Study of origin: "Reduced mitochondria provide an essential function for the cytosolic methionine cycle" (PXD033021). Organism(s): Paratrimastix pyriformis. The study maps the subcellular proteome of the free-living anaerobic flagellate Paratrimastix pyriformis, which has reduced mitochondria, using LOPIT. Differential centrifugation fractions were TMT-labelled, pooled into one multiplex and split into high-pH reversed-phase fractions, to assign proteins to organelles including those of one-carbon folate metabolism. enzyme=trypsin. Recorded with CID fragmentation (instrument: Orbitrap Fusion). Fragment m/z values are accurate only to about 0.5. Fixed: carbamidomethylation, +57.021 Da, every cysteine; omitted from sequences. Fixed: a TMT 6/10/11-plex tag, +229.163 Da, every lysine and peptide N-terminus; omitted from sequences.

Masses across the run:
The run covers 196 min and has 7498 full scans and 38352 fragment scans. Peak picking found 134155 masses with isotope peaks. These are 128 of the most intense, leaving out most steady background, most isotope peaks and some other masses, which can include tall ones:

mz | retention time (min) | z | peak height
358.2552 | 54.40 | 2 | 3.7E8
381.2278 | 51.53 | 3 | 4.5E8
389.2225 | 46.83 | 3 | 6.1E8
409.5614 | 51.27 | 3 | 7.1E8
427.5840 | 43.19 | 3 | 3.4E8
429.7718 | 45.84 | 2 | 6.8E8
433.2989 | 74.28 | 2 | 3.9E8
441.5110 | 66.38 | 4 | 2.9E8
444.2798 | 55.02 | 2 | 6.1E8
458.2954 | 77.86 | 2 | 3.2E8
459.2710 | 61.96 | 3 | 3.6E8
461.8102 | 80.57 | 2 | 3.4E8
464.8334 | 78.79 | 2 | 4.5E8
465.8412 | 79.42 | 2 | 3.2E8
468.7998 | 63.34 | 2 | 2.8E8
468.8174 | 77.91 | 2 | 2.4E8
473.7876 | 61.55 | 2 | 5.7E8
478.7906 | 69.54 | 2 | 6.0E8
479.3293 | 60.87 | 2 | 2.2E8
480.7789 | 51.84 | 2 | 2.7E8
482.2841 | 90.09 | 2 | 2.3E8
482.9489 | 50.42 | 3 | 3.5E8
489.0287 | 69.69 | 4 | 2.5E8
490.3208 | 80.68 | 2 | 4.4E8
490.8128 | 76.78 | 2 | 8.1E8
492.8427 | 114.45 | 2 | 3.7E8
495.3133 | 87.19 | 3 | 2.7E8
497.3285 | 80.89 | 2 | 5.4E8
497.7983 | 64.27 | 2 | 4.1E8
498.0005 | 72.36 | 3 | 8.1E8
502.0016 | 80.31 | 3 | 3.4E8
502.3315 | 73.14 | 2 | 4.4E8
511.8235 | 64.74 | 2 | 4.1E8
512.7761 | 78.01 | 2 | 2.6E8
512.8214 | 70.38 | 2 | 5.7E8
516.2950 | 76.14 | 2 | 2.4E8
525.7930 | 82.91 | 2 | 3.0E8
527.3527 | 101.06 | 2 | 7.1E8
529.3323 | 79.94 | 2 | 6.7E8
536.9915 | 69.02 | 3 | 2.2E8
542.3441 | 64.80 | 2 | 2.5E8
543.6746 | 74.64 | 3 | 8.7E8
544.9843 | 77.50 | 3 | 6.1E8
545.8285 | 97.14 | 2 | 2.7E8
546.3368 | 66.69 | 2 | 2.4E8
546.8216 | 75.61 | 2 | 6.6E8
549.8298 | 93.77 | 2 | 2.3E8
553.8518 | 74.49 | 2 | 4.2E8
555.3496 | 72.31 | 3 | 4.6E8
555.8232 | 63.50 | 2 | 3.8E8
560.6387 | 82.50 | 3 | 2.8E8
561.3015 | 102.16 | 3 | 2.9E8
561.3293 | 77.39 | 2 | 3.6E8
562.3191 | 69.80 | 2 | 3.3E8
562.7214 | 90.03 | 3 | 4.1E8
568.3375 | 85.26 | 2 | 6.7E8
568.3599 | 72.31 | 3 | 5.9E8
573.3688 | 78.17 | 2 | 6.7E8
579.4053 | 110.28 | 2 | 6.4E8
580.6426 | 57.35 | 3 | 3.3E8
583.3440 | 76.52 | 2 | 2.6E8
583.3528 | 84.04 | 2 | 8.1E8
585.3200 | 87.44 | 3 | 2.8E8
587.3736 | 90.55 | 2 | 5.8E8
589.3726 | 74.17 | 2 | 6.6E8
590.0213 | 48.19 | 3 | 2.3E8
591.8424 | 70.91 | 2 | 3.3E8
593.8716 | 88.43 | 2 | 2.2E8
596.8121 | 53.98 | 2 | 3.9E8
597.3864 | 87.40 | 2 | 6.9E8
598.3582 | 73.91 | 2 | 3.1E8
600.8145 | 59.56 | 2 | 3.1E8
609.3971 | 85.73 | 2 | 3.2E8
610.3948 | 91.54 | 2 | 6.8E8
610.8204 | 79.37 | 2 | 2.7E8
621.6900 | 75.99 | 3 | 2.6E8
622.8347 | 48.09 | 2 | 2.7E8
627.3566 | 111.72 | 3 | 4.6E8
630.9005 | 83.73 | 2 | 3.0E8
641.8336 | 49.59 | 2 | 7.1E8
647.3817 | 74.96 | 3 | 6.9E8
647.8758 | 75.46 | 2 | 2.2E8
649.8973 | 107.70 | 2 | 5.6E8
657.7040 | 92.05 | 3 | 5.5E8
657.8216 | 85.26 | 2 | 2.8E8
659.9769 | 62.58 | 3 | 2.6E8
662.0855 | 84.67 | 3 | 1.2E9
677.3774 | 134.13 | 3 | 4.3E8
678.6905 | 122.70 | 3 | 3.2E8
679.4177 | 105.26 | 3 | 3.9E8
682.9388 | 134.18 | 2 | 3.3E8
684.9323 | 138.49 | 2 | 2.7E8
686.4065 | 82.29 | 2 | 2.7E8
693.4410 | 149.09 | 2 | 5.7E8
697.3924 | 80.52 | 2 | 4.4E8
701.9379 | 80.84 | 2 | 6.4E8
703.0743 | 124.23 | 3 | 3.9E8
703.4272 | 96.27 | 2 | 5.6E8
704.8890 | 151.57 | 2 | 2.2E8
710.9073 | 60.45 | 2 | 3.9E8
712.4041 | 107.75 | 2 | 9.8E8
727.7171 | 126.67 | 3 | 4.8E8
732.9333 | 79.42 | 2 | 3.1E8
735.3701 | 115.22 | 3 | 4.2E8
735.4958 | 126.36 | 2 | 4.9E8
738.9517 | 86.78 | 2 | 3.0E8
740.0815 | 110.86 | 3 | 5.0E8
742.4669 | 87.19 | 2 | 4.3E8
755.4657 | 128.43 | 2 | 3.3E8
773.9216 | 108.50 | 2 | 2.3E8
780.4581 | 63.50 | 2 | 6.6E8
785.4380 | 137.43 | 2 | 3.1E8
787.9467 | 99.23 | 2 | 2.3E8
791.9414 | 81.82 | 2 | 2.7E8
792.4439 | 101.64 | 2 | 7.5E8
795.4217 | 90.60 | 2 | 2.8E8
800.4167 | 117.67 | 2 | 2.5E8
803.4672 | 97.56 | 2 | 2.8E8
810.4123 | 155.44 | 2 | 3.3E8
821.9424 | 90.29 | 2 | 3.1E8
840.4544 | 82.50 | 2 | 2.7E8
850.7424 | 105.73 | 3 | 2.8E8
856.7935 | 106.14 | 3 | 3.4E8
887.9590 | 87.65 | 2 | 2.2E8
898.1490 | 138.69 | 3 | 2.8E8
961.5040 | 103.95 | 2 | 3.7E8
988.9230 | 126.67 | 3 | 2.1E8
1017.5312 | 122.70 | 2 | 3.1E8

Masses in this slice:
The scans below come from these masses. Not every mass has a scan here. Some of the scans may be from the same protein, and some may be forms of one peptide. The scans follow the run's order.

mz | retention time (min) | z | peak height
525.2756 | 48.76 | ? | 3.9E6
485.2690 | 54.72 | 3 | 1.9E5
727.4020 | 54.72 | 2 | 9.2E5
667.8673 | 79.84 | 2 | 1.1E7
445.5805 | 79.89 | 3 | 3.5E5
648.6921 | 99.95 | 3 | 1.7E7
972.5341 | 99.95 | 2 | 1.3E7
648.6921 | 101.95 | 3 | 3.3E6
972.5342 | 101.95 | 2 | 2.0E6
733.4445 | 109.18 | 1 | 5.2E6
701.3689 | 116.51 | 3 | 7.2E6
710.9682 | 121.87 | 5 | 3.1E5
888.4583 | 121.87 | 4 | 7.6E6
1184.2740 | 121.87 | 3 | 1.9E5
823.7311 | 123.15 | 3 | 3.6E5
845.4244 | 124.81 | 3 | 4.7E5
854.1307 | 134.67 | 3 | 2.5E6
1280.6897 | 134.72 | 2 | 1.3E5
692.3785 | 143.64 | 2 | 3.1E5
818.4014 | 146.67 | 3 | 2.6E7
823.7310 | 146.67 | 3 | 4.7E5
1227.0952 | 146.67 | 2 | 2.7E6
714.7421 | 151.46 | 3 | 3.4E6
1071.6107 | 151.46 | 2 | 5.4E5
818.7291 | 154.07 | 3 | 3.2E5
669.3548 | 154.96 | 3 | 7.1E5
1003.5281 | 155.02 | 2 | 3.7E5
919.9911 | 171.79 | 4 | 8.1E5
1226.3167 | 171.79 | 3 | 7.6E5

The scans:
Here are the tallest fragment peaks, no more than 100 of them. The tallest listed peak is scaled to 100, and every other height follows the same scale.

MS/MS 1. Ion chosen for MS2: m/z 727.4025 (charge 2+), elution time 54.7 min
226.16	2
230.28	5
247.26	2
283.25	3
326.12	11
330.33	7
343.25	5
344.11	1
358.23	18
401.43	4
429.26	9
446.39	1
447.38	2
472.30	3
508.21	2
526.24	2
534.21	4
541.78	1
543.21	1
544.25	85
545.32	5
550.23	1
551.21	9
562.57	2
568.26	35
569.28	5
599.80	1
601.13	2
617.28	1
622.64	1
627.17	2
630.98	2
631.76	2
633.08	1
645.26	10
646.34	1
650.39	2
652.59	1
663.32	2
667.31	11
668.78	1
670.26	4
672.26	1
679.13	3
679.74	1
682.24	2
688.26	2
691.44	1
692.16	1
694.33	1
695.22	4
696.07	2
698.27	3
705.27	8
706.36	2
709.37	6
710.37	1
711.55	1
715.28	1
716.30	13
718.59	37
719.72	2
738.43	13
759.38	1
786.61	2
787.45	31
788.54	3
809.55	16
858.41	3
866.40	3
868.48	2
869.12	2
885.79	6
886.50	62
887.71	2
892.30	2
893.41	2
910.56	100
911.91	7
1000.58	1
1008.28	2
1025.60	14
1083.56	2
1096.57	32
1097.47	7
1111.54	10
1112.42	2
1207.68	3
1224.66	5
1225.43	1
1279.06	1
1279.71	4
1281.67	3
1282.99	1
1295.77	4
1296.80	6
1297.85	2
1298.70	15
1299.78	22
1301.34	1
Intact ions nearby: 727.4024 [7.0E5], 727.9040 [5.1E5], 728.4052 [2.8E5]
Proposed sequence: QADTAAVPQPAR
How sure: confident, 99%
From: Narbonolide/10-deoxymethynolide synthase PikA1 (PAPYR_8948, A0ABQ8U9J5)
Fragment ions:
mz,ion
326.12,y3-NH3
330.33,a1
343.25,y3
358.23,b1
401.43,a2
429.26,b2
544.25,b3
545.32,b3+i
551.21,y5-NH3
568.26,y5
569.28,y5+i
645.26,b4
646.34,b4+i
667.31,y6
688.26,a5
698.27,b5-H2O
716.30,b5
718.59,prec-H2O²⁺
738.43,y7
787.45,b6
788.54,b6+i
809.55,y8
858.41,a7
886.50,b7
893.41,y9-NH3
910.56,y9
1025.60,y10
1096.57,y11
1097.47,y11+i
1111.54,b9
1112.42,b9+i
1279.71,b11

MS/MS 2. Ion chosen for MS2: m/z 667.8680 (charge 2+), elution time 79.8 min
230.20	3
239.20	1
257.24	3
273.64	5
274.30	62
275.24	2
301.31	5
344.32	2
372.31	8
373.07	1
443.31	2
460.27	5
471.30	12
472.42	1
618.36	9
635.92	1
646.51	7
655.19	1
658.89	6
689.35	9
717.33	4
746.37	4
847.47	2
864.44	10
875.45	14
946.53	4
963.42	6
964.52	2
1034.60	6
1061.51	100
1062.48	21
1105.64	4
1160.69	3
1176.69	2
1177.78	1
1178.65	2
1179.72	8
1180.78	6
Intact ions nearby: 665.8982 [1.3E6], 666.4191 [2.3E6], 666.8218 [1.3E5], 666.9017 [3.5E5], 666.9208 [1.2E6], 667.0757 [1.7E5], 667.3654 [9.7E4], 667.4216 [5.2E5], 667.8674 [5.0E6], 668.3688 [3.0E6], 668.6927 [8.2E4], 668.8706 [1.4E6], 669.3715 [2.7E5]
Proposed sequence: AAVFAGEADVR
How sure: confident, 99%
From: Narbonolide/10-deoxymethynolide synthase PikA1 (PAPYR_8948, A0ABQ8U9J5)
Fragment ions:
mz,ion
257.24,y2-NH3
274.30,y2
301.31,b1
372.31,b2
460.27,y4
471.30,b3
472.42,b3+i
618.36,b4
646.51,y6
658.89,prec-H2O²⁺
689.35,b5
717.33,y7
746.37,b6
864.44,y8
875.45,b7
963.42,y9
964.52,y9+i
1034.60,y10
1061.51,b9
1062.48,b9+i
1160.69,b10

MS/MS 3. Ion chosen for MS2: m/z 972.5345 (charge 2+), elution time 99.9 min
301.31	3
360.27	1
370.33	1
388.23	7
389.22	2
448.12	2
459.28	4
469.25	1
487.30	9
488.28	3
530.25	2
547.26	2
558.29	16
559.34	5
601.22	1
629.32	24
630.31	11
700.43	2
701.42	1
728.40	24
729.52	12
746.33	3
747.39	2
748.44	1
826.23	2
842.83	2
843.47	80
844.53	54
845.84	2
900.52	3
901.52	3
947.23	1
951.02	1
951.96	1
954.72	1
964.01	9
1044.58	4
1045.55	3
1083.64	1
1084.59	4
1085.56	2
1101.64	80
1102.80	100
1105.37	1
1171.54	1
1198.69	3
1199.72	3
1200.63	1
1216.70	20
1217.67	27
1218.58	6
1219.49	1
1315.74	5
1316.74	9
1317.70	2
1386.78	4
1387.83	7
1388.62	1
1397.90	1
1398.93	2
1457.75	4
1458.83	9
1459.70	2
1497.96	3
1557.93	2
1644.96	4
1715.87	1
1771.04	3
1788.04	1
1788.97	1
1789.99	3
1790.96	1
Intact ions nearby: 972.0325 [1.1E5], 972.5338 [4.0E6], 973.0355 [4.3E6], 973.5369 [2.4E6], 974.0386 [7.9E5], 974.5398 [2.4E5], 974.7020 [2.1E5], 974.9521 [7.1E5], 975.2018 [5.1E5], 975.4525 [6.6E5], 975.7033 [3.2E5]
Proposed sequence: ASVAAVN(deam)GPSLTVVSGER
How sure: confident, 99%
From: Narbonolide/10-deoxymethynolide synthase PikA1 (PAPYR_8948, A0ABQ8U9J5)
Fragment ions:
mz,ion
301.31,b1
360.27,a2
388.23,b2
389.22,b2+i
448.12,y4
459.28,a3
487.30,b3
488.28,b3+i
547.26,y5
558.29,b4
559.34,b4+i
629.32,b5 or y6-NH3
700.43,a6
728.40,b6
747.39,y7
748.44,y7+i
843.47,b7
844.53,b7+i
900.52,b8
1044.58,y10
1101.64,y11
1198.69,y12-H2O
1199.72,y12-H2O+i
1216.70,y12
1315.74,y13
1386.78,y14
1457.75,y15

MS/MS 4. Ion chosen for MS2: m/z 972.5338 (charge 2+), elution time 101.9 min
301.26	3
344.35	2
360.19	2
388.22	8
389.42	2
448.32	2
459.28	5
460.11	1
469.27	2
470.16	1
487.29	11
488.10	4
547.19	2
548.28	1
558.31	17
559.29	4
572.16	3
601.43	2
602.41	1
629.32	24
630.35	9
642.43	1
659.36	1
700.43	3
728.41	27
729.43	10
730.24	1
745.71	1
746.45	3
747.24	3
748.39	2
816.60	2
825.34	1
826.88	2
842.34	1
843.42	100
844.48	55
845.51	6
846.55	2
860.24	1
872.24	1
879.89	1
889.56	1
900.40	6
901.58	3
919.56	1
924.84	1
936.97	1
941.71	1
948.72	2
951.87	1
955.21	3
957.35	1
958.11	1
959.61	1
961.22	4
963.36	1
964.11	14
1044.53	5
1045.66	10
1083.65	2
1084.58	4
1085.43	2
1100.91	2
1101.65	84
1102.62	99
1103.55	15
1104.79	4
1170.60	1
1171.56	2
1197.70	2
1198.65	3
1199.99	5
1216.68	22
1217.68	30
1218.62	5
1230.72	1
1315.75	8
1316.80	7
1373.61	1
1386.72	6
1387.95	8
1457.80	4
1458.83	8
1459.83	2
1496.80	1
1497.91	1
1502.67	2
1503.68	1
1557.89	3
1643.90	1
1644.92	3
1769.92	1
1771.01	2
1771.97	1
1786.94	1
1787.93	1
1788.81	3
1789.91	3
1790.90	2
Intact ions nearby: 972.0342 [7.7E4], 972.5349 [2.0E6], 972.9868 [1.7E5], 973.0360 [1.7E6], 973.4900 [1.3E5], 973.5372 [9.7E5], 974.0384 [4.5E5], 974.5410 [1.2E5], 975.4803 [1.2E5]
The same precursor as scan 3, but 2 min later. Shared peaks include scan 3's y5, y7, y10, y11, y12, y13, y14 and y15.
Proposed sequence: ASVAAVN(deam)GPSLTVVSGER
How sure: confident, 99%
From: Narbonolide/10-deoxymethynolide synthase PikA1 (PAPYR_8948, A0ABQ8U9J5)
Fragment ions:
mz,ion
301.26,b1
360.19,a2
388.22,b2
459.28,a3
487.29,b3
488.10,b3+i
547.19,y5
558.31,b4
559.29,b4+i
629.32,b5
630.35,b5+i
700.43,a6
728.41,b6
729.43,b6+i
747.24,y7
748.39,y7+i
843.42,b7
844.48,b7+i
900.40,b8
901.58,b8+i
1044.53,y10
1101.65,y11
1197.70,b11
1198.65,y12-H2O
1216.68,y12
1315.75,y13
1316.80,y13+i
1386.72,y14
1457.80,y15

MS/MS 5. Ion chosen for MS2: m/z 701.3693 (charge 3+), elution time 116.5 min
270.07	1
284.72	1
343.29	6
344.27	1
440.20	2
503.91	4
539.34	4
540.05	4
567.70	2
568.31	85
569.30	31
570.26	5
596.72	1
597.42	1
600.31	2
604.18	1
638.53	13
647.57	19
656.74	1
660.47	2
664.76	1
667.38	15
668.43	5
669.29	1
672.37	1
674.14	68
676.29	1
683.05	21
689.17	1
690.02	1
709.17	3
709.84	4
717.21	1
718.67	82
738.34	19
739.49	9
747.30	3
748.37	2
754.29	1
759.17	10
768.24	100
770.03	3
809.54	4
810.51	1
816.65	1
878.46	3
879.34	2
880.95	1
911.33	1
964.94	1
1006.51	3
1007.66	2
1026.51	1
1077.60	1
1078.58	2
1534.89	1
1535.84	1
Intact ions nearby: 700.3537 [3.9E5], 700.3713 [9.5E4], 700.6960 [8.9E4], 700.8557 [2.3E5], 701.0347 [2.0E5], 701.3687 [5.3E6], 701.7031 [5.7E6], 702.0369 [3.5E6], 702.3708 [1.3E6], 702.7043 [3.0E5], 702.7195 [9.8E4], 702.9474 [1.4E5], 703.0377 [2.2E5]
Against scan 1, the neutral mass is about 648.30 Da heavier. Shared peaks include that scan's y5, y6, y7 and y8. Moved by the same mass: scan 1's b1 to 1006.51 (b6 here).
Proposed sequence: LEQFMQADTAAVPQPAR
How sure: confident, 99%
From: Narbonolide/10-deoxymethynolide synthase PikA1 (PAPYR_8948, A0ABQ8U9J5)
Fragment ions:
mz,ion
503.91,b6²⁺
539.34,b7²⁺
568.31,y5
569.30,y5+i
600.31,b3
638.53,b9-H2O²⁺
647.57,b9²⁺
667.38,y6
668.43,y6+i
674.14,b10-H2O²⁺
683.05,b10²⁺
718.67,b11²⁺
738.34,y7
739.49,y7+i
747.30,b4
748.37,b4+i
759.17,b12-H2O²⁺
768.24,b12²⁺
809.54,y8
810.51,y8+i
878.46,b5
879.34,b5+i
1006.51,b6
1007.66,b6+i
1078.58,y11-H2O

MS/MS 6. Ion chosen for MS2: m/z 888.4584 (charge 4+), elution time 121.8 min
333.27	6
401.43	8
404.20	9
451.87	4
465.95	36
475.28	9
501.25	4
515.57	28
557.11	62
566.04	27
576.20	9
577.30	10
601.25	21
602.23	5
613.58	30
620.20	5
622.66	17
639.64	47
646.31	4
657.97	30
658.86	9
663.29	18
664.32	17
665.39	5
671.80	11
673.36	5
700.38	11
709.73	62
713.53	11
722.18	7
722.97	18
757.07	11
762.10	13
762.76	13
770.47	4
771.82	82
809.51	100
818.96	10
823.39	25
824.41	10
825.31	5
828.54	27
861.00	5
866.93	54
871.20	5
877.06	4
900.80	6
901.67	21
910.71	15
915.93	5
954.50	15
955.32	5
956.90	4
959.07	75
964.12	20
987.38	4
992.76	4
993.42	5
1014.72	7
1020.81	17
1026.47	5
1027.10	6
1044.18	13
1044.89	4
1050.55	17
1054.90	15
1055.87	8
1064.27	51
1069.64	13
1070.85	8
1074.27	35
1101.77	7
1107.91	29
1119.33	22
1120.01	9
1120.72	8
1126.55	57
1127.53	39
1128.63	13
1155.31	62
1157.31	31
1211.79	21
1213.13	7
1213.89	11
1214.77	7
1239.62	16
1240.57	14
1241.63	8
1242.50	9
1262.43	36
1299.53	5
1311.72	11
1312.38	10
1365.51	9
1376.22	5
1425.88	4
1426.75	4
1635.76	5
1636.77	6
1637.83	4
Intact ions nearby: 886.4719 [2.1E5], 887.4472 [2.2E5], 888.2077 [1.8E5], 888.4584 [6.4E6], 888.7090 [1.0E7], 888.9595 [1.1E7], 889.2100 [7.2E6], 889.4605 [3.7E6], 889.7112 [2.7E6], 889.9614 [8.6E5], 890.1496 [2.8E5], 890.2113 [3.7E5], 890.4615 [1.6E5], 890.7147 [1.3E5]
Proposed sequence: YLASHEVTLAEKDPLWLGDMCSTAATGR
How sure: confident, 99%
From: Narbonolide/10-deoxymethynolide synthase PikA1 (PAPYR_8948, A0ABQ8U9J5)
Fragment ions:
mz,ion
333.27,y3
401.43,b5²⁺
404.20,y4
465.95,b6²⁺
475.28,y5
515.57,b7²⁺
566.04,b8²⁺
576.20,y6
577.30,b3
620.20,y12²⁺
622.66,b9²⁺
657.97,b10²⁺
663.29,y7
671.80,b14³⁺
709.73,b15³⁺
713.53,y13²⁺ or b11-H2O²⁺
771.82,b16³⁺
809.51,b17³⁺ or y15-H2O²⁺
823.39,y8
824.41,y8+i
866.93,b19³⁺ or y16-H2O²⁺
954.50,y9
955.32,y9+i
1054.90,y17²⁺ or b15-H2O²⁺
1069.64,y10
1119.33,y18²⁺
1126.55,y11
1127.53,y11+i
1213.13,b17²⁺
1239.62,y12
1240.57,y12+i
1299.53,b19²⁺
1635.76,y15
1636.77,y15+i

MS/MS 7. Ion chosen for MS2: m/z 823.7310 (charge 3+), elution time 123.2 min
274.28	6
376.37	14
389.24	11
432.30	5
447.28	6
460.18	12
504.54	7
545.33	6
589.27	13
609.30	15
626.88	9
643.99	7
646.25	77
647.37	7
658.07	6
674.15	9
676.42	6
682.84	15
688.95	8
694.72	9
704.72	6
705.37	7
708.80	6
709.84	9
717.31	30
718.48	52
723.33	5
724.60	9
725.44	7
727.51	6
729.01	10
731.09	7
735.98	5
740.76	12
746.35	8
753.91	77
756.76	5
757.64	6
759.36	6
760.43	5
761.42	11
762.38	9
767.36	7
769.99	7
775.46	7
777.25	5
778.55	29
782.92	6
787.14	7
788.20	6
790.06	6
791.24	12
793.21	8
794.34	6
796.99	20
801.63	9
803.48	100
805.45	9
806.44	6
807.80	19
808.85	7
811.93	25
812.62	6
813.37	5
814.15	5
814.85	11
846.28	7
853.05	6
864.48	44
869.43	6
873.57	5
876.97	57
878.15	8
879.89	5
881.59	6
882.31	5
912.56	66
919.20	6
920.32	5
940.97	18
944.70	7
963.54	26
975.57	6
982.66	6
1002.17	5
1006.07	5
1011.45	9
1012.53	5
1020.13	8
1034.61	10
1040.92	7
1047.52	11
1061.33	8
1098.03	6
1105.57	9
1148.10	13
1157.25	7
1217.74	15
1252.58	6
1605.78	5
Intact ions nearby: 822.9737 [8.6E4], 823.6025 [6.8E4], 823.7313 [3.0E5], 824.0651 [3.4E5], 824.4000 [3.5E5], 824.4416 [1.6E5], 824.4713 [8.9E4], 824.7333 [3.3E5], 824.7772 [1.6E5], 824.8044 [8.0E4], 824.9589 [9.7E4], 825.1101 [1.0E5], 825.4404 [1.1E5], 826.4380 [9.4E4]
Relative to scan 2, this peptide measures about 1134.45 Da heavier. Shared peaks include that scan's y2, y4, y6, y7, y8, y9 and y10. Shifted by that mass: that scan's b3 to 1605.78 (b14 here).
Proposed sequence: LMGSCPGEGVM(ox)AAVFAGEADVR
How sure: confident, 99%
From: Narbonolide/10-deoxymethynolide synthase PikA1 (PAPYR_8948, A0ABQ8U9J5)
Fragment ions:
mz,ion
274.28,y2
389.24,y3
460.18,y4
589.27,y5
609.30,b10²⁺
626.88,y12²⁺
646.25,y6
647.37,y6+i
676.42,y13²⁺
682.84,b11²⁺
717.31,y7
718.48,b12²⁺
753.91,b13²⁺
778.55,b5
803.48,b14²⁺
864.48,y8
876.97,b15²⁺
912.56,b16²⁺
940.97,b17²⁺
963.54,y9
1034.61,y10
1105.57,y11
1148.10,b21²⁺
1217.74,b10
1252.58,y12
1605.78,b14

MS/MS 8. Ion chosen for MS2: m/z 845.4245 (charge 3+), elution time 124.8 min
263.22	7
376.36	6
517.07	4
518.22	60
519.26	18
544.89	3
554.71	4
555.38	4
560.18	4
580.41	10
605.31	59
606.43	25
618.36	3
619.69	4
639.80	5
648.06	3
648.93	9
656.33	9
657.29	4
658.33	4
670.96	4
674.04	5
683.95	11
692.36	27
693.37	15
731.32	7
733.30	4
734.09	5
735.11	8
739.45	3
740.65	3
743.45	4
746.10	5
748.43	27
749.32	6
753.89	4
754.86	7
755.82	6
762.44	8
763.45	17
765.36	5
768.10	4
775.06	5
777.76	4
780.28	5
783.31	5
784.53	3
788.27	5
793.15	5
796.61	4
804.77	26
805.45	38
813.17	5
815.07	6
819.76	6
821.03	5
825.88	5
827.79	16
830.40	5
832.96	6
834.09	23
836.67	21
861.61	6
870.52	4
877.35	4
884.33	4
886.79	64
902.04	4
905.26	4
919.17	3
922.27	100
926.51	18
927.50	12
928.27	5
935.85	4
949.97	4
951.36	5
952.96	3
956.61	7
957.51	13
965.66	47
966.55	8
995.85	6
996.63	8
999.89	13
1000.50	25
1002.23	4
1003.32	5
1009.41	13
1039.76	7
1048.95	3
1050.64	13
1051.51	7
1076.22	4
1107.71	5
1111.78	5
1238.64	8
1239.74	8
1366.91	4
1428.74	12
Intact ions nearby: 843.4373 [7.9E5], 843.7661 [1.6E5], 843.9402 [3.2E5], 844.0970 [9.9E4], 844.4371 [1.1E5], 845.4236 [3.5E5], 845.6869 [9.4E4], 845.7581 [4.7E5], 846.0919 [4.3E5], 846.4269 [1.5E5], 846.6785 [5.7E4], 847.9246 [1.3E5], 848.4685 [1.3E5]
Proposed sequence: TGQGSQYVGMGAELYASSPVFR
How sure: confident, 99%
From: Narbonolide/10-deoxymethynolide synthase PikA1 (PAPYR_8948, A0ABQ8U9J5)
Fragment ions:
mz,ion
518.22,y4
519.26,y4+i
605.31,y5
606.43,y5+i
683.95,b12²⁺
692.36,y6
693.37,y6+i
748.43,b13²⁺
763.45,y7
804.77,b14²⁺
886.79,b15²⁺
922.27,b16²⁺
926.51,y8
927.50,y8+i
965.66,b17²⁺
999.89,b18-H2O²⁺
1050.64,b8
1051.51,b8+i
1238.64,b10

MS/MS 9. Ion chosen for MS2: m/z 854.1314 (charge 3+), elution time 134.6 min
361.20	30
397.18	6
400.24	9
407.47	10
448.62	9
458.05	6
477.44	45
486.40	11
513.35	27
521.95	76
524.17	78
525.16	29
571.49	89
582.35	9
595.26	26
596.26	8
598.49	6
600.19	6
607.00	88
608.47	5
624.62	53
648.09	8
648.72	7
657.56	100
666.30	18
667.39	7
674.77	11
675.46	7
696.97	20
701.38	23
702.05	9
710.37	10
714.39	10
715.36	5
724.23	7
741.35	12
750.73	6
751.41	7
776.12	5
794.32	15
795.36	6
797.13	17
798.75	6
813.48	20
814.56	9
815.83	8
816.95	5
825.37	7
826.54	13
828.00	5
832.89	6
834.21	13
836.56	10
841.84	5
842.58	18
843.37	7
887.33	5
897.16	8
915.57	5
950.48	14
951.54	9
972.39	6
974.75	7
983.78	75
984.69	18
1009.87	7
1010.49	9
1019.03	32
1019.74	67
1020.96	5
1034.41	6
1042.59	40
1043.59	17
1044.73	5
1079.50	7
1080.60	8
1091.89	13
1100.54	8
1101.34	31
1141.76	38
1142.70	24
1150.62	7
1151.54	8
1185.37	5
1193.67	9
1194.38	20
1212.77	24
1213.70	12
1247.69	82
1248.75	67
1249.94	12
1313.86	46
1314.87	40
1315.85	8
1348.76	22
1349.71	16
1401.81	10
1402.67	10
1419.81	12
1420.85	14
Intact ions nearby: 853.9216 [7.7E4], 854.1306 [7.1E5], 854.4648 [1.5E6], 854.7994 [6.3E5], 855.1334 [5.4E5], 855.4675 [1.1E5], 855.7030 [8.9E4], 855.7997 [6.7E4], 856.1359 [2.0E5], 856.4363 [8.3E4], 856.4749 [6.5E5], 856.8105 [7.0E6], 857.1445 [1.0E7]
Proposed sequence: GLISNVTGAVATPAEVGQAAYWR
How sure: confident, 99%
From: Narbonolide/10-deoxymethynolide synthase PikA1 (PAPYR_8948, A0ABQ8U9J5)
Fragment ions:
mz,ion
361.20,y2
400.24,b2
513.35,b3
524.17,y3
525.16,y3+i
582.35,b4-H2O
595.26,y4
596.26,y4+i
607.00,b11²⁺
624.62,y11²⁺
657.56,b12²⁺
666.30,y5
667.39,y5+i
674.77,y12²⁺
696.97,b13-H2O²⁺
710.37,y13²⁺
714.39,b5
715.36,b5+i
741.35,b14²⁺
794.32,y6
797.13,b15-H2O²⁺
813.48,b6
814.56,b6+i
950.48,y8
951.54,y8+i
974.75,b19-H2O²⁺
983.78,b19²⁺
1019.03,b20²⁺
1042.59,b9
1043.59,b9+i
1079.50,y9
1091.89,b21-H2O²⁺
1141.76,b10
1142.70,b10+i
1150.62,y10
1193.67,b22²⁺
1212.77,b11
1213.70,b11+i
1247.69,y11
1248.75,y11+i
1313.86,b12
1314.87,b12+i
1348.76,y12
1349.71,y12+i
1419.81,y13

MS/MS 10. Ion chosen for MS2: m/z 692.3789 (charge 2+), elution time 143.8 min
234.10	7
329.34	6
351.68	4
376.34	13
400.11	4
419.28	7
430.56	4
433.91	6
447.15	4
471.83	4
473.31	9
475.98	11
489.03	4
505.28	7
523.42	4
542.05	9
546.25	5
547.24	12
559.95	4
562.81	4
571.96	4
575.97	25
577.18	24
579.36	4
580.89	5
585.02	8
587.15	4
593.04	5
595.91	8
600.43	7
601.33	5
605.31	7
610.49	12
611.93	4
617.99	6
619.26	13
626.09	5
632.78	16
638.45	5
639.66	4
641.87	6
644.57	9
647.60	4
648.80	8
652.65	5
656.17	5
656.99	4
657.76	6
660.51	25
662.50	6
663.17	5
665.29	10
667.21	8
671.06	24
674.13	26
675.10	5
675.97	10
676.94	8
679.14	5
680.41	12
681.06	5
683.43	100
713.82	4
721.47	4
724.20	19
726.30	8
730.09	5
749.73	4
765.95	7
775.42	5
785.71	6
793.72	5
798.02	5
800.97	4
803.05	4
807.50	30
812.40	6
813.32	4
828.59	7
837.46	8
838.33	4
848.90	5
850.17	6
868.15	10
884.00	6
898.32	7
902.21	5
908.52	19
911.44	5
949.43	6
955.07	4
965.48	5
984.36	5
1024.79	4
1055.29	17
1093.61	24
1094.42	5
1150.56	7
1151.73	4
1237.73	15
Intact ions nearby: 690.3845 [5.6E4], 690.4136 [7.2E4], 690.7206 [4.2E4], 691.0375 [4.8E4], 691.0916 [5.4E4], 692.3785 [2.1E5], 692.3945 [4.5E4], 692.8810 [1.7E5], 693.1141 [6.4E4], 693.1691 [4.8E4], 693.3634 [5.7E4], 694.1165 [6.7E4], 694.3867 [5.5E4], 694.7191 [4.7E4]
Proposed sequence: VAFLFTGQGSQ
How sure: confident, 99%
From: Narbonolide/10-deoxymethynolide synthase PikA1 (PAPYR_8948, A0ABQ8U9J5)
Fragment ions:
mz,ion
234.10,y2
329.34,b1
400.11,b2
419.28,y4
475.98,y5
547.24,b3
660.51,b4
683.43,prec-H2O²⁺
724.20,y7
807.50,b5
837.46,y8
838.33,y8+i
908.52,b6
965.48,b7
984.36,y9
1055.29,y10
1093.61,b8
1094.42,b8+i
1150.56,b9
1151.73,b9+i
1237.73,b10

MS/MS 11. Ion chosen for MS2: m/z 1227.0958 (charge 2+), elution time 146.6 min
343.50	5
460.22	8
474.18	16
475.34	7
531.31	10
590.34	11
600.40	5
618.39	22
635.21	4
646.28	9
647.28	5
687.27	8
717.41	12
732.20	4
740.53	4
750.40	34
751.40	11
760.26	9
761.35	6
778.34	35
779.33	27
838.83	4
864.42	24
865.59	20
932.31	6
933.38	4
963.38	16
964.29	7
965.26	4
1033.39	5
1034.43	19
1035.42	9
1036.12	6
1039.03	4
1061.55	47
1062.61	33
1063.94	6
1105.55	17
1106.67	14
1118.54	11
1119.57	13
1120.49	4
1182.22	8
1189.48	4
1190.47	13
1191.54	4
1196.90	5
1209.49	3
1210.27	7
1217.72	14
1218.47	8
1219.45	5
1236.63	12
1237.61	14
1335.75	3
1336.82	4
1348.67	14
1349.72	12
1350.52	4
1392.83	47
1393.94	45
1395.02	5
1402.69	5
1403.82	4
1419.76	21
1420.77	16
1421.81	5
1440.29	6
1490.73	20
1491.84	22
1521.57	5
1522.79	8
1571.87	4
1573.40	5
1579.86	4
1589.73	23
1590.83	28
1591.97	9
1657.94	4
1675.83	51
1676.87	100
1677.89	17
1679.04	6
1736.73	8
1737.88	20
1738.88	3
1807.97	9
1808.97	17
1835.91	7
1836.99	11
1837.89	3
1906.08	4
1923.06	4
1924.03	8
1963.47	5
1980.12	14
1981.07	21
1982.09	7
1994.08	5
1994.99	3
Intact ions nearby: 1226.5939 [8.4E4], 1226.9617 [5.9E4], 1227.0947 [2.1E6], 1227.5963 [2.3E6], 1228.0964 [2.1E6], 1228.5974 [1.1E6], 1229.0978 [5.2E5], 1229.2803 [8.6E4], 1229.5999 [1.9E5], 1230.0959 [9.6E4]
Compared with scan 7, this peptide measures about 15.99 Da lighter. Recurring here: that scan's b10, y4, y6, y7, y8, y9, y10 and y11. Shifted by that mass: that scan's b14 to 1589.73, y12 to 1236.63.
Proposed sequence: LMGSCPGEGVMAAVFAGEADVR
How sure: confident, 99%
From: Narbonolide/10-deoxymethynolide synthase PikA1 (PAPYR_8948, A0ABQ8U9J5)
Fragment ions:
mz,ion
460.22,y4
474.18,b2
475.34,b2+i
531.31,b3
590.34,a4
600.40,b4-H2O
618.39,b4
646.28,y6
647.28,y6+i
717.41,y7
750.40,a5
760.26,b5-H2O
778.34,b5
864.42,y8
932.31,b7
963.38,y9
964.29,y9+i
1034.43,y10
1035.42,y10+i
1061.55,b8
1062.61,b8+i
1105.55,y11
1106.67,y11+i
1118.54,b9
1217.72,b10
1236.63,y12
1335.75,y13
1348.67,b11
1349.72,b11+i
1392.83,y14
1393.94,y14+i
1402.69,b12-NH3
1403.82,b12-NH3+i
1419.76,b12
1420.77,b12+i
1490.73,b13
1491.84,b13+i
1571.87,b14-H2O
1589.73,b14
1590.83,b14+i
1657.94,y17-H2O
1675.83,y17
1736.73,b15
1807.97,b16
1835.91,y18
1994.08,b18
1994.99,b18+i

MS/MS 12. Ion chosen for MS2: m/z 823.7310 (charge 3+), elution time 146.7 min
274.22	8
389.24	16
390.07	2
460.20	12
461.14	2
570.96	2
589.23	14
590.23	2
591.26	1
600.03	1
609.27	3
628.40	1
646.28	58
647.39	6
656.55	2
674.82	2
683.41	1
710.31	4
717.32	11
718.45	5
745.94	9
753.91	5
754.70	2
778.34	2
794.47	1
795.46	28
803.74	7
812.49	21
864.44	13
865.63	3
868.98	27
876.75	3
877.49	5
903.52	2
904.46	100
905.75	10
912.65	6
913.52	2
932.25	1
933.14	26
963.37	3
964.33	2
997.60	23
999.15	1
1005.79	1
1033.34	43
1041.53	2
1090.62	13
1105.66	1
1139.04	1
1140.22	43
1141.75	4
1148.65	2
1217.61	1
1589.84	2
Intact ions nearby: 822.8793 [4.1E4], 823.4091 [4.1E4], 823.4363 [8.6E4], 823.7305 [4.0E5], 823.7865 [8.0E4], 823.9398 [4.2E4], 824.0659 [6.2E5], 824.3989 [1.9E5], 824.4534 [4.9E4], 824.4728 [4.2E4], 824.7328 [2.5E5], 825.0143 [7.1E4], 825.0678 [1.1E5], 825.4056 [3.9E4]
Same precursor as scan 7, but 23 min later. Recurring here: scan 7's y2, y3, y4, y5, y6, y7, y8 and y9.
Proposed sequence: LMGSCPGEGVM(ox)AAVFAGEADVR
How sure: confident, 99%
From: Narbonolide/10-deoxymethynolide synthase PikA1 (PAPYR_8948, A0ABQ8U9J5)
Fragment ions:
mz,ion
274.22,y2
389.24,y3
390.07,y3+i
460.20,y4
461.14,y4+i
589.23,y5
590.23,y5+i
609.27,b10²⁺
646.28,y6
647.39,y6+i
717.32,y7
753.91,b13²⁺
778.34,b5
864.44,y8
865.63,y8+i
876.75,b15²⁺
903.52,b16-H2O²⁺
904.46,a7
912.65,b16²⁺
963.37,y9
964.33,y9+i

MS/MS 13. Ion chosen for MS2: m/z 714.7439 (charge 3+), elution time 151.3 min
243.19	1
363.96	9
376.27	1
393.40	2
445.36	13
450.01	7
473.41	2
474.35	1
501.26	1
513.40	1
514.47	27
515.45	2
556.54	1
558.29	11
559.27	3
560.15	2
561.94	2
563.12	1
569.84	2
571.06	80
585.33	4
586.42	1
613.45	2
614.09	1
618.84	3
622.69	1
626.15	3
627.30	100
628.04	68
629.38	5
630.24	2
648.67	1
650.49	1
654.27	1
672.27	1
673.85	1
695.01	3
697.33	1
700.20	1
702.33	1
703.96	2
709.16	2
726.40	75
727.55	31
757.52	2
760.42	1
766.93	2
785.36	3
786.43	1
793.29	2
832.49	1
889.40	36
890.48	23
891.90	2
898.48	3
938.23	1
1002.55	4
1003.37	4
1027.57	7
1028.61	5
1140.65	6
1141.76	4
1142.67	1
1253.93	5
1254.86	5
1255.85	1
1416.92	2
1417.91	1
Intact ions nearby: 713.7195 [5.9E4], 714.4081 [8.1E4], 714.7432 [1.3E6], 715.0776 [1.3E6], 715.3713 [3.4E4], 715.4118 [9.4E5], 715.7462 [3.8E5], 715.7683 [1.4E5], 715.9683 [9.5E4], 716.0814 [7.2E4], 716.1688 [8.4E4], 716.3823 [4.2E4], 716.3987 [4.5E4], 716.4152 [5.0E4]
Proposed sequence: LGGQSLLELIYPAPTANR
How sure: confident, 99%
From: Narbonolide/10-deoxymethynolide synthase PikA1 (PAPYR_8948, A0ABQ8U9J5)
Fragment ions:
mz,ion
363.96,y7²⁺
445.36,y8²⁺
514.47,b8²⁺
558.29,y5
559.27,y5+i
571.06,b9²⁺
585.33,b4
586.42,b4+i
627.30,b10²⁺
629.38,y6
630.24,y6+i
726.40,y7
727.55,y7+i
785.36,b6
786.43,b6+i
889.40,y8
890.48,y8+i
898.48,b7
1002.55,y9
1027.57,b8
1028.61,b8+i
1140.65,b9
1141.76,b9+i
1253.93,b10
1254.86,b10+i

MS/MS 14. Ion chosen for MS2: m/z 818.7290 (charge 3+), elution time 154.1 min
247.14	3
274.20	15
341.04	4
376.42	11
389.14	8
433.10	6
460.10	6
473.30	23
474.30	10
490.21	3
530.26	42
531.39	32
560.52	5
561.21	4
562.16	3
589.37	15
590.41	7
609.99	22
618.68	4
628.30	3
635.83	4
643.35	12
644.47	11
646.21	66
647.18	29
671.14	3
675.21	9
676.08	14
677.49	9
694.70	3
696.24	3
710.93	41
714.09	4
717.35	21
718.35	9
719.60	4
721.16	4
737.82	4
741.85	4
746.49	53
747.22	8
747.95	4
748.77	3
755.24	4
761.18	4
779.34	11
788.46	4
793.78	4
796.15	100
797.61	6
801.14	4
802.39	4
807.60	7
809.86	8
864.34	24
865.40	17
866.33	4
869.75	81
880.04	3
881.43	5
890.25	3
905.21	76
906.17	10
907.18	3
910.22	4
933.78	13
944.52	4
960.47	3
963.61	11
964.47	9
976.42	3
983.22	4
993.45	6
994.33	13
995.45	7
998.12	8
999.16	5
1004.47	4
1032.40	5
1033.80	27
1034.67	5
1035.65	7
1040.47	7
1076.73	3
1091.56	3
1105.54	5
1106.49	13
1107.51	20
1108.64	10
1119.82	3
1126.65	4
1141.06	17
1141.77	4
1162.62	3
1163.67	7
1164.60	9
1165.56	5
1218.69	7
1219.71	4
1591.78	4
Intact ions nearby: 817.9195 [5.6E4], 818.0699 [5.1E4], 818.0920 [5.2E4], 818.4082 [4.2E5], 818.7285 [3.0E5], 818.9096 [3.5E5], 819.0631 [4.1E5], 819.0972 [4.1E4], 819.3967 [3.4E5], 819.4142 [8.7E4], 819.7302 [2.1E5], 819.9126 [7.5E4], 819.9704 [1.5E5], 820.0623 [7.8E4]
Proposed sequence: LMGSCPGEGVMAAVFAGEADVR via the M+1 peak
How sure: probable, 90%
From: Narbonolide/10-deoxymethynolide synthase PikA1 (PAPYR_8948, A0ABQ8U9J5)
Fragment ions:
mz,ion
274.20,y2
389.14,y3
589.37,y5
590.41,y5+i
628.30,y6-H2O
646.21,y6
647.18,y6+i
675.21,b11²⁺
717.35,y7
718.35,y7+i
864.34,y8
963.61,y9
1105.54,y11

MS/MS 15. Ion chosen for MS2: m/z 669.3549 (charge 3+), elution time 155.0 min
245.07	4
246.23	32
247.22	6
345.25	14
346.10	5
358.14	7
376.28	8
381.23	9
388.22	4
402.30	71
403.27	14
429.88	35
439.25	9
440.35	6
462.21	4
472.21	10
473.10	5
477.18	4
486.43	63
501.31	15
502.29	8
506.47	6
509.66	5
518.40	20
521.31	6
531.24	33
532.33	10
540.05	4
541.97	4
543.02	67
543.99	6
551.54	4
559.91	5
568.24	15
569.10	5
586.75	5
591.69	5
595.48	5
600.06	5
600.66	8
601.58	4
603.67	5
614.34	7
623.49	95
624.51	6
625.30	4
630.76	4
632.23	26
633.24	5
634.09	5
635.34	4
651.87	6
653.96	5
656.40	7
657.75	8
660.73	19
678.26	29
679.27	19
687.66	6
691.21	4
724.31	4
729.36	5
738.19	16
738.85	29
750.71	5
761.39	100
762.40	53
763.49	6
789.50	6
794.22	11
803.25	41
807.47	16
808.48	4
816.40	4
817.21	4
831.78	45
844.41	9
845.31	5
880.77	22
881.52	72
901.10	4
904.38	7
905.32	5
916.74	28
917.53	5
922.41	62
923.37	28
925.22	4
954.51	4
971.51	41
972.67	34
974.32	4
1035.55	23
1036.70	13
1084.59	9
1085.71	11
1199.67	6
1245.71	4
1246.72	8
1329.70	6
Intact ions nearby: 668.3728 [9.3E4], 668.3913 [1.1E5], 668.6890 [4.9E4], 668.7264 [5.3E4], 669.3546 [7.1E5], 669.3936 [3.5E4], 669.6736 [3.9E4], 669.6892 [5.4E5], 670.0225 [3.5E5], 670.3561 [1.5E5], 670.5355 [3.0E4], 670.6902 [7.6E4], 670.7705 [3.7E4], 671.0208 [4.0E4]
Proposed sequence: SALMEPILDEFEGVAR
How sure: confident, 99%
From: Narbonolide/10-deoxymethynolide synthase PikA1 (PAPYR_8948, A0ABQ8U9J5)
Fragment ions:
mz,ion
246.23,y2
345.25,y3
381.23,b5²⁺
388.22,b2
402.30,y4
403.27,y4+i
429.88,b6²⁺
486.43,b7²⁺
501.31,b3
518.40,y9²⁺
531.24,y5
532.33,y5+i
543.02,b8²⁺
623.49,y11²⁺
632.23,b4
633.24,b4+i
678.26,y6
738.85,b11²⁺
761.39,b5
762.40,b5+i
794.22,b12-H2O²⁺
803.25,b12²⁺
807.47,y7
808.48,y7+i
831.78,b13²⁺
880.77,b14²⁺
916.74,b15²⁺
922.41,y8
923.37,y8+i
971.51,b7
1035.55,y9
1036.70,y9+i
1084.59,b8
1199.67,b9
1245.71,y11

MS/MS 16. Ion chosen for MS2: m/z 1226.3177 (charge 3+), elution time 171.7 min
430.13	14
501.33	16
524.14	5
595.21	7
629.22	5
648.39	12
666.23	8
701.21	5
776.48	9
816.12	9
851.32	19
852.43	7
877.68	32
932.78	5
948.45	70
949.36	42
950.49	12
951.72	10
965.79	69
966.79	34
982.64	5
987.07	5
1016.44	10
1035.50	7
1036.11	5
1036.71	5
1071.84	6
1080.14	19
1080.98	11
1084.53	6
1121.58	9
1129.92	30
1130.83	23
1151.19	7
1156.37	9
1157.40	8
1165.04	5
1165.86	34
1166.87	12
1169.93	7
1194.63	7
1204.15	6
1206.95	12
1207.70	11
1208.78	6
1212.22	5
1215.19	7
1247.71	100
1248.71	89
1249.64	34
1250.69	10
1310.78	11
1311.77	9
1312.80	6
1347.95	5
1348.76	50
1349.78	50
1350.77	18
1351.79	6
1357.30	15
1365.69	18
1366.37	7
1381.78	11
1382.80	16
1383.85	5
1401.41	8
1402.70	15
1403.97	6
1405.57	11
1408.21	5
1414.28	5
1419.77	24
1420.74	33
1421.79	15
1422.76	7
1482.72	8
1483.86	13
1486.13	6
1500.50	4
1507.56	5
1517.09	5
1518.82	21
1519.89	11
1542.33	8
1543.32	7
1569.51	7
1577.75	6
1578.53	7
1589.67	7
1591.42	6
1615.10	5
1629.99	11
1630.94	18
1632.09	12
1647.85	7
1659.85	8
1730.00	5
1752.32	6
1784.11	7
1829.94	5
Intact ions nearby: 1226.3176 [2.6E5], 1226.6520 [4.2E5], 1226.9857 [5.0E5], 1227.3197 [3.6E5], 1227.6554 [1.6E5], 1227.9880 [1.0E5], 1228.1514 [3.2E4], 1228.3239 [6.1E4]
Compared with scan 9, this peptide measures about 1116.56 Da heavier. Shared peaks include scan 9's y4, y8, y11, y12 and y13. Shifted by that mass: scan 9's b3 to 1629.99 (b14 here).
Proposed sequence: TVAFQTAPGPFGLISNVTGAVATPAEVGQAAYWR
How sure: confident, 99%
From: Narbonolide/10-deoxymethynolide synthase PikA1 (PAPYR_8948, A0ABQ8U9J5)
Fragment ions:
mz,ion
501.33,b3
595.21,y4
648.39,b4 or y5-H2O
776.48,b5
851.32,y7
852.43,y7+i
877.68,b6
948.45,b7
949.36,b7+i
950.49,y8
965.79,b17²⁺
1016.44,b18²⁺
1080.14,b20²⁺
1129.92,b21²⁺
1156.37,b22-H2O²⁺
1206.95,b23-H2O²⁺
1247.71,y11
1248.71,y11+i
1348.76,y12
1349.78,y12+i
1365.69,y27²⁺
1402.70,y13-NH3
1419.77,y13
1518.82,y14
1519.89,y14+i
1629.99,b14
1829.94,y18-NH3

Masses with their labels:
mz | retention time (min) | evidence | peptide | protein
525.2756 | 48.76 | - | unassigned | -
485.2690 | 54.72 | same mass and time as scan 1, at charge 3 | QADTAAVPQPAR | Narbonolide/10-deoxymethynolide synthase PikA1 (A0ABQ8U9J5)
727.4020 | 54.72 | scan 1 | QADTAAVPQPAR | Narbonolide/10-deoxymethynolide synthase PikA1 (A0ABQ8U9J5)
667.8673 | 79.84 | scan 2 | AAVFAGEADVR | Narbonolide/10-deoxymethynolide synthase PikA1 (A0ABQ8U9J5)
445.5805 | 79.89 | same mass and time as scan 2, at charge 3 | AAVFAGEADVR | Narbonolide/10-deoxymethynolide synthase PikA1 (A0ABQ8U9J5)
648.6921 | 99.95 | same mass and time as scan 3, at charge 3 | ASVAAVN(deam)GPSLTVVSGER | Narbonolide/10-deoxymethynolide synthase PikA1 (A0ABQ8U9J5)
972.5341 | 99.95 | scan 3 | ASVAAVN(deam)GPSLTVVSGER | Narbonolide/10-deoxymethynolide synthase PikA1 (A0ABQ8U9J5)
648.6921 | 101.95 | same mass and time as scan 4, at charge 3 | ASVAAVN(deam)GPSLTVVSGER | Narbonolide/10-deoxymethynolide synthase PikA1 (A0ABQ8U9J5)
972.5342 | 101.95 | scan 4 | ASVAAVN(deam)GPSLTVVSGER | Narbonolide/10-deoxymethynolide synthase PikA1 (A0ABQ8U9J5)
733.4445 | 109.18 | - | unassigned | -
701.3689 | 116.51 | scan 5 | LEQFMQADTAAVPQPAR | Narbonolide/10-deoxymethynolide synthase PikA1 (A0ABQ8U9J5)
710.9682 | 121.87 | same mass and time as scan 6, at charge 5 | YLASHEVTLAEKDPLWLGDMCSTAATGR | Narbonolide/10-deoxymethynolide synthase PikA1 (A0ABQ8U9J5)
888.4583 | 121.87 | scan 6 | YLASHEVTLAEKDPLWLGDMCSTAATGR | Narbonolide/10-deoxymethynolide synthase PikA1 (A0ABQ8U9J5)
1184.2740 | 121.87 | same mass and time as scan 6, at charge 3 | YLASHEVTLAEKDPLWLGDMCSTAATGR | Narbonolide/10-deoxymethynolide synthase PikA1 (A0ABQ8U9J5)
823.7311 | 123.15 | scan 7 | LMGSCPGEGVM(ox)AAVFAGEADVR | Narbonolide/10-deoxymethynolide synthase PikA1 (A0ABQ8U9J5)
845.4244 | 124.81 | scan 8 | TGQGSQYVGMGAELYASSPVFR | Narbonolide/10-deoxymethynolide synthase PikA1 (A0ABQ8U9J5)
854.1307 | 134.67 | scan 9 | GLISNVTGAVATPAEVGQAAYWR | Narbonolide/10-deoxymethynolide synthase PikA1 (A0ABQ8U9J5)
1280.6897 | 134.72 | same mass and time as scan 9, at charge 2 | GLISNVTGAVATPAEVGQAAYWR | Narbonolide/10-deoxymethynolide synthase PikA1 (A0ABQ8U9J5)
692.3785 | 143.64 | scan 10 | VAFLFTGQGSQ | Narbonolide/10-deoxymethynolide synthase PikA1 (A0ABQ8U9J5)
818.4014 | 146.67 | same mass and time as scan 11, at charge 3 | LMGSCPGEGVMAAVFAGEADVR | Narbonolide/10-deoxymethynolide synthase PikA1 (A0ABQ8U9J5)
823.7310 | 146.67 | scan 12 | LMGSCPGEGVM(ox)AAVFAGEADVR | Narbonolide/10-deoxymethynolide synthase PikA1 (A0ABQ8U9J5)
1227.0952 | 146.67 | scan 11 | LMGSCPGEGVMAAVFAGEADVR | Narbonolide/10-deoxymethynolide synthase PikA1 (A0ABQ8U9J5)
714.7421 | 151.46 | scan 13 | LGGQSLLELIYPAPTANR | Narbonolide/10-deoxymethynolide synthase PikA1 (A0ABQ8U9J5)
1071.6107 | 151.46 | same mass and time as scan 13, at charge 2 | LGGQSLLELIYPAPTANR | Narbonolide/10-deoxymethynolide synthase PikA1 (A0ABQ8U9J5)
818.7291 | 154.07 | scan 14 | LMGSCPGEGVMAAVFAGEADVR via the M+1 peak | Narbonolide/10-deoxymethynolide synthase PikA1 (A0ABQ8U9J5)
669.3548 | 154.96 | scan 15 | SALMEPILDEFEGVAR | Narbonolide/10-deoxymethynolide synthase PikA1 (A0ABQ8U9J5)
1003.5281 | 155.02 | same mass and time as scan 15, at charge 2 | SALMEPILDEFEGVAR | Narbonolide/10-deoxymethynolide synthase PikA1 (A0ABQ8U9J5)
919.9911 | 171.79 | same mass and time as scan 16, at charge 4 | TVAFQTAPGPFGLISNVTGAVATPAEVGQAAYWR | Narbonolide/10-deoxymethynolide synthase PikA1 (A0ABQ8U9J5)
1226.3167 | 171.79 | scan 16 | TVAFQTAPGPFGLISNVTGAVATPAEVGQAAYWR | Narbonolide/10-deoxymethynolide synthase PikA1 (A0ABQ8U9J5)

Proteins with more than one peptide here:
- Scans 1, 2, 3, 4, 5, 6, 7, 8, 9, 10, 11, 12, 13, 14, 15 and 16: 12 peptides of Narbonolide/10-deoxymethynolide synthase PikA1 (PAPYR_8948, A0ABQ8U9J5). These scans cover residues 8402-8429, 8450-8466, 8469-8495, 8509-8526, 8596-8617, 8629-8646 and 8675-8724 of its 17079 residues.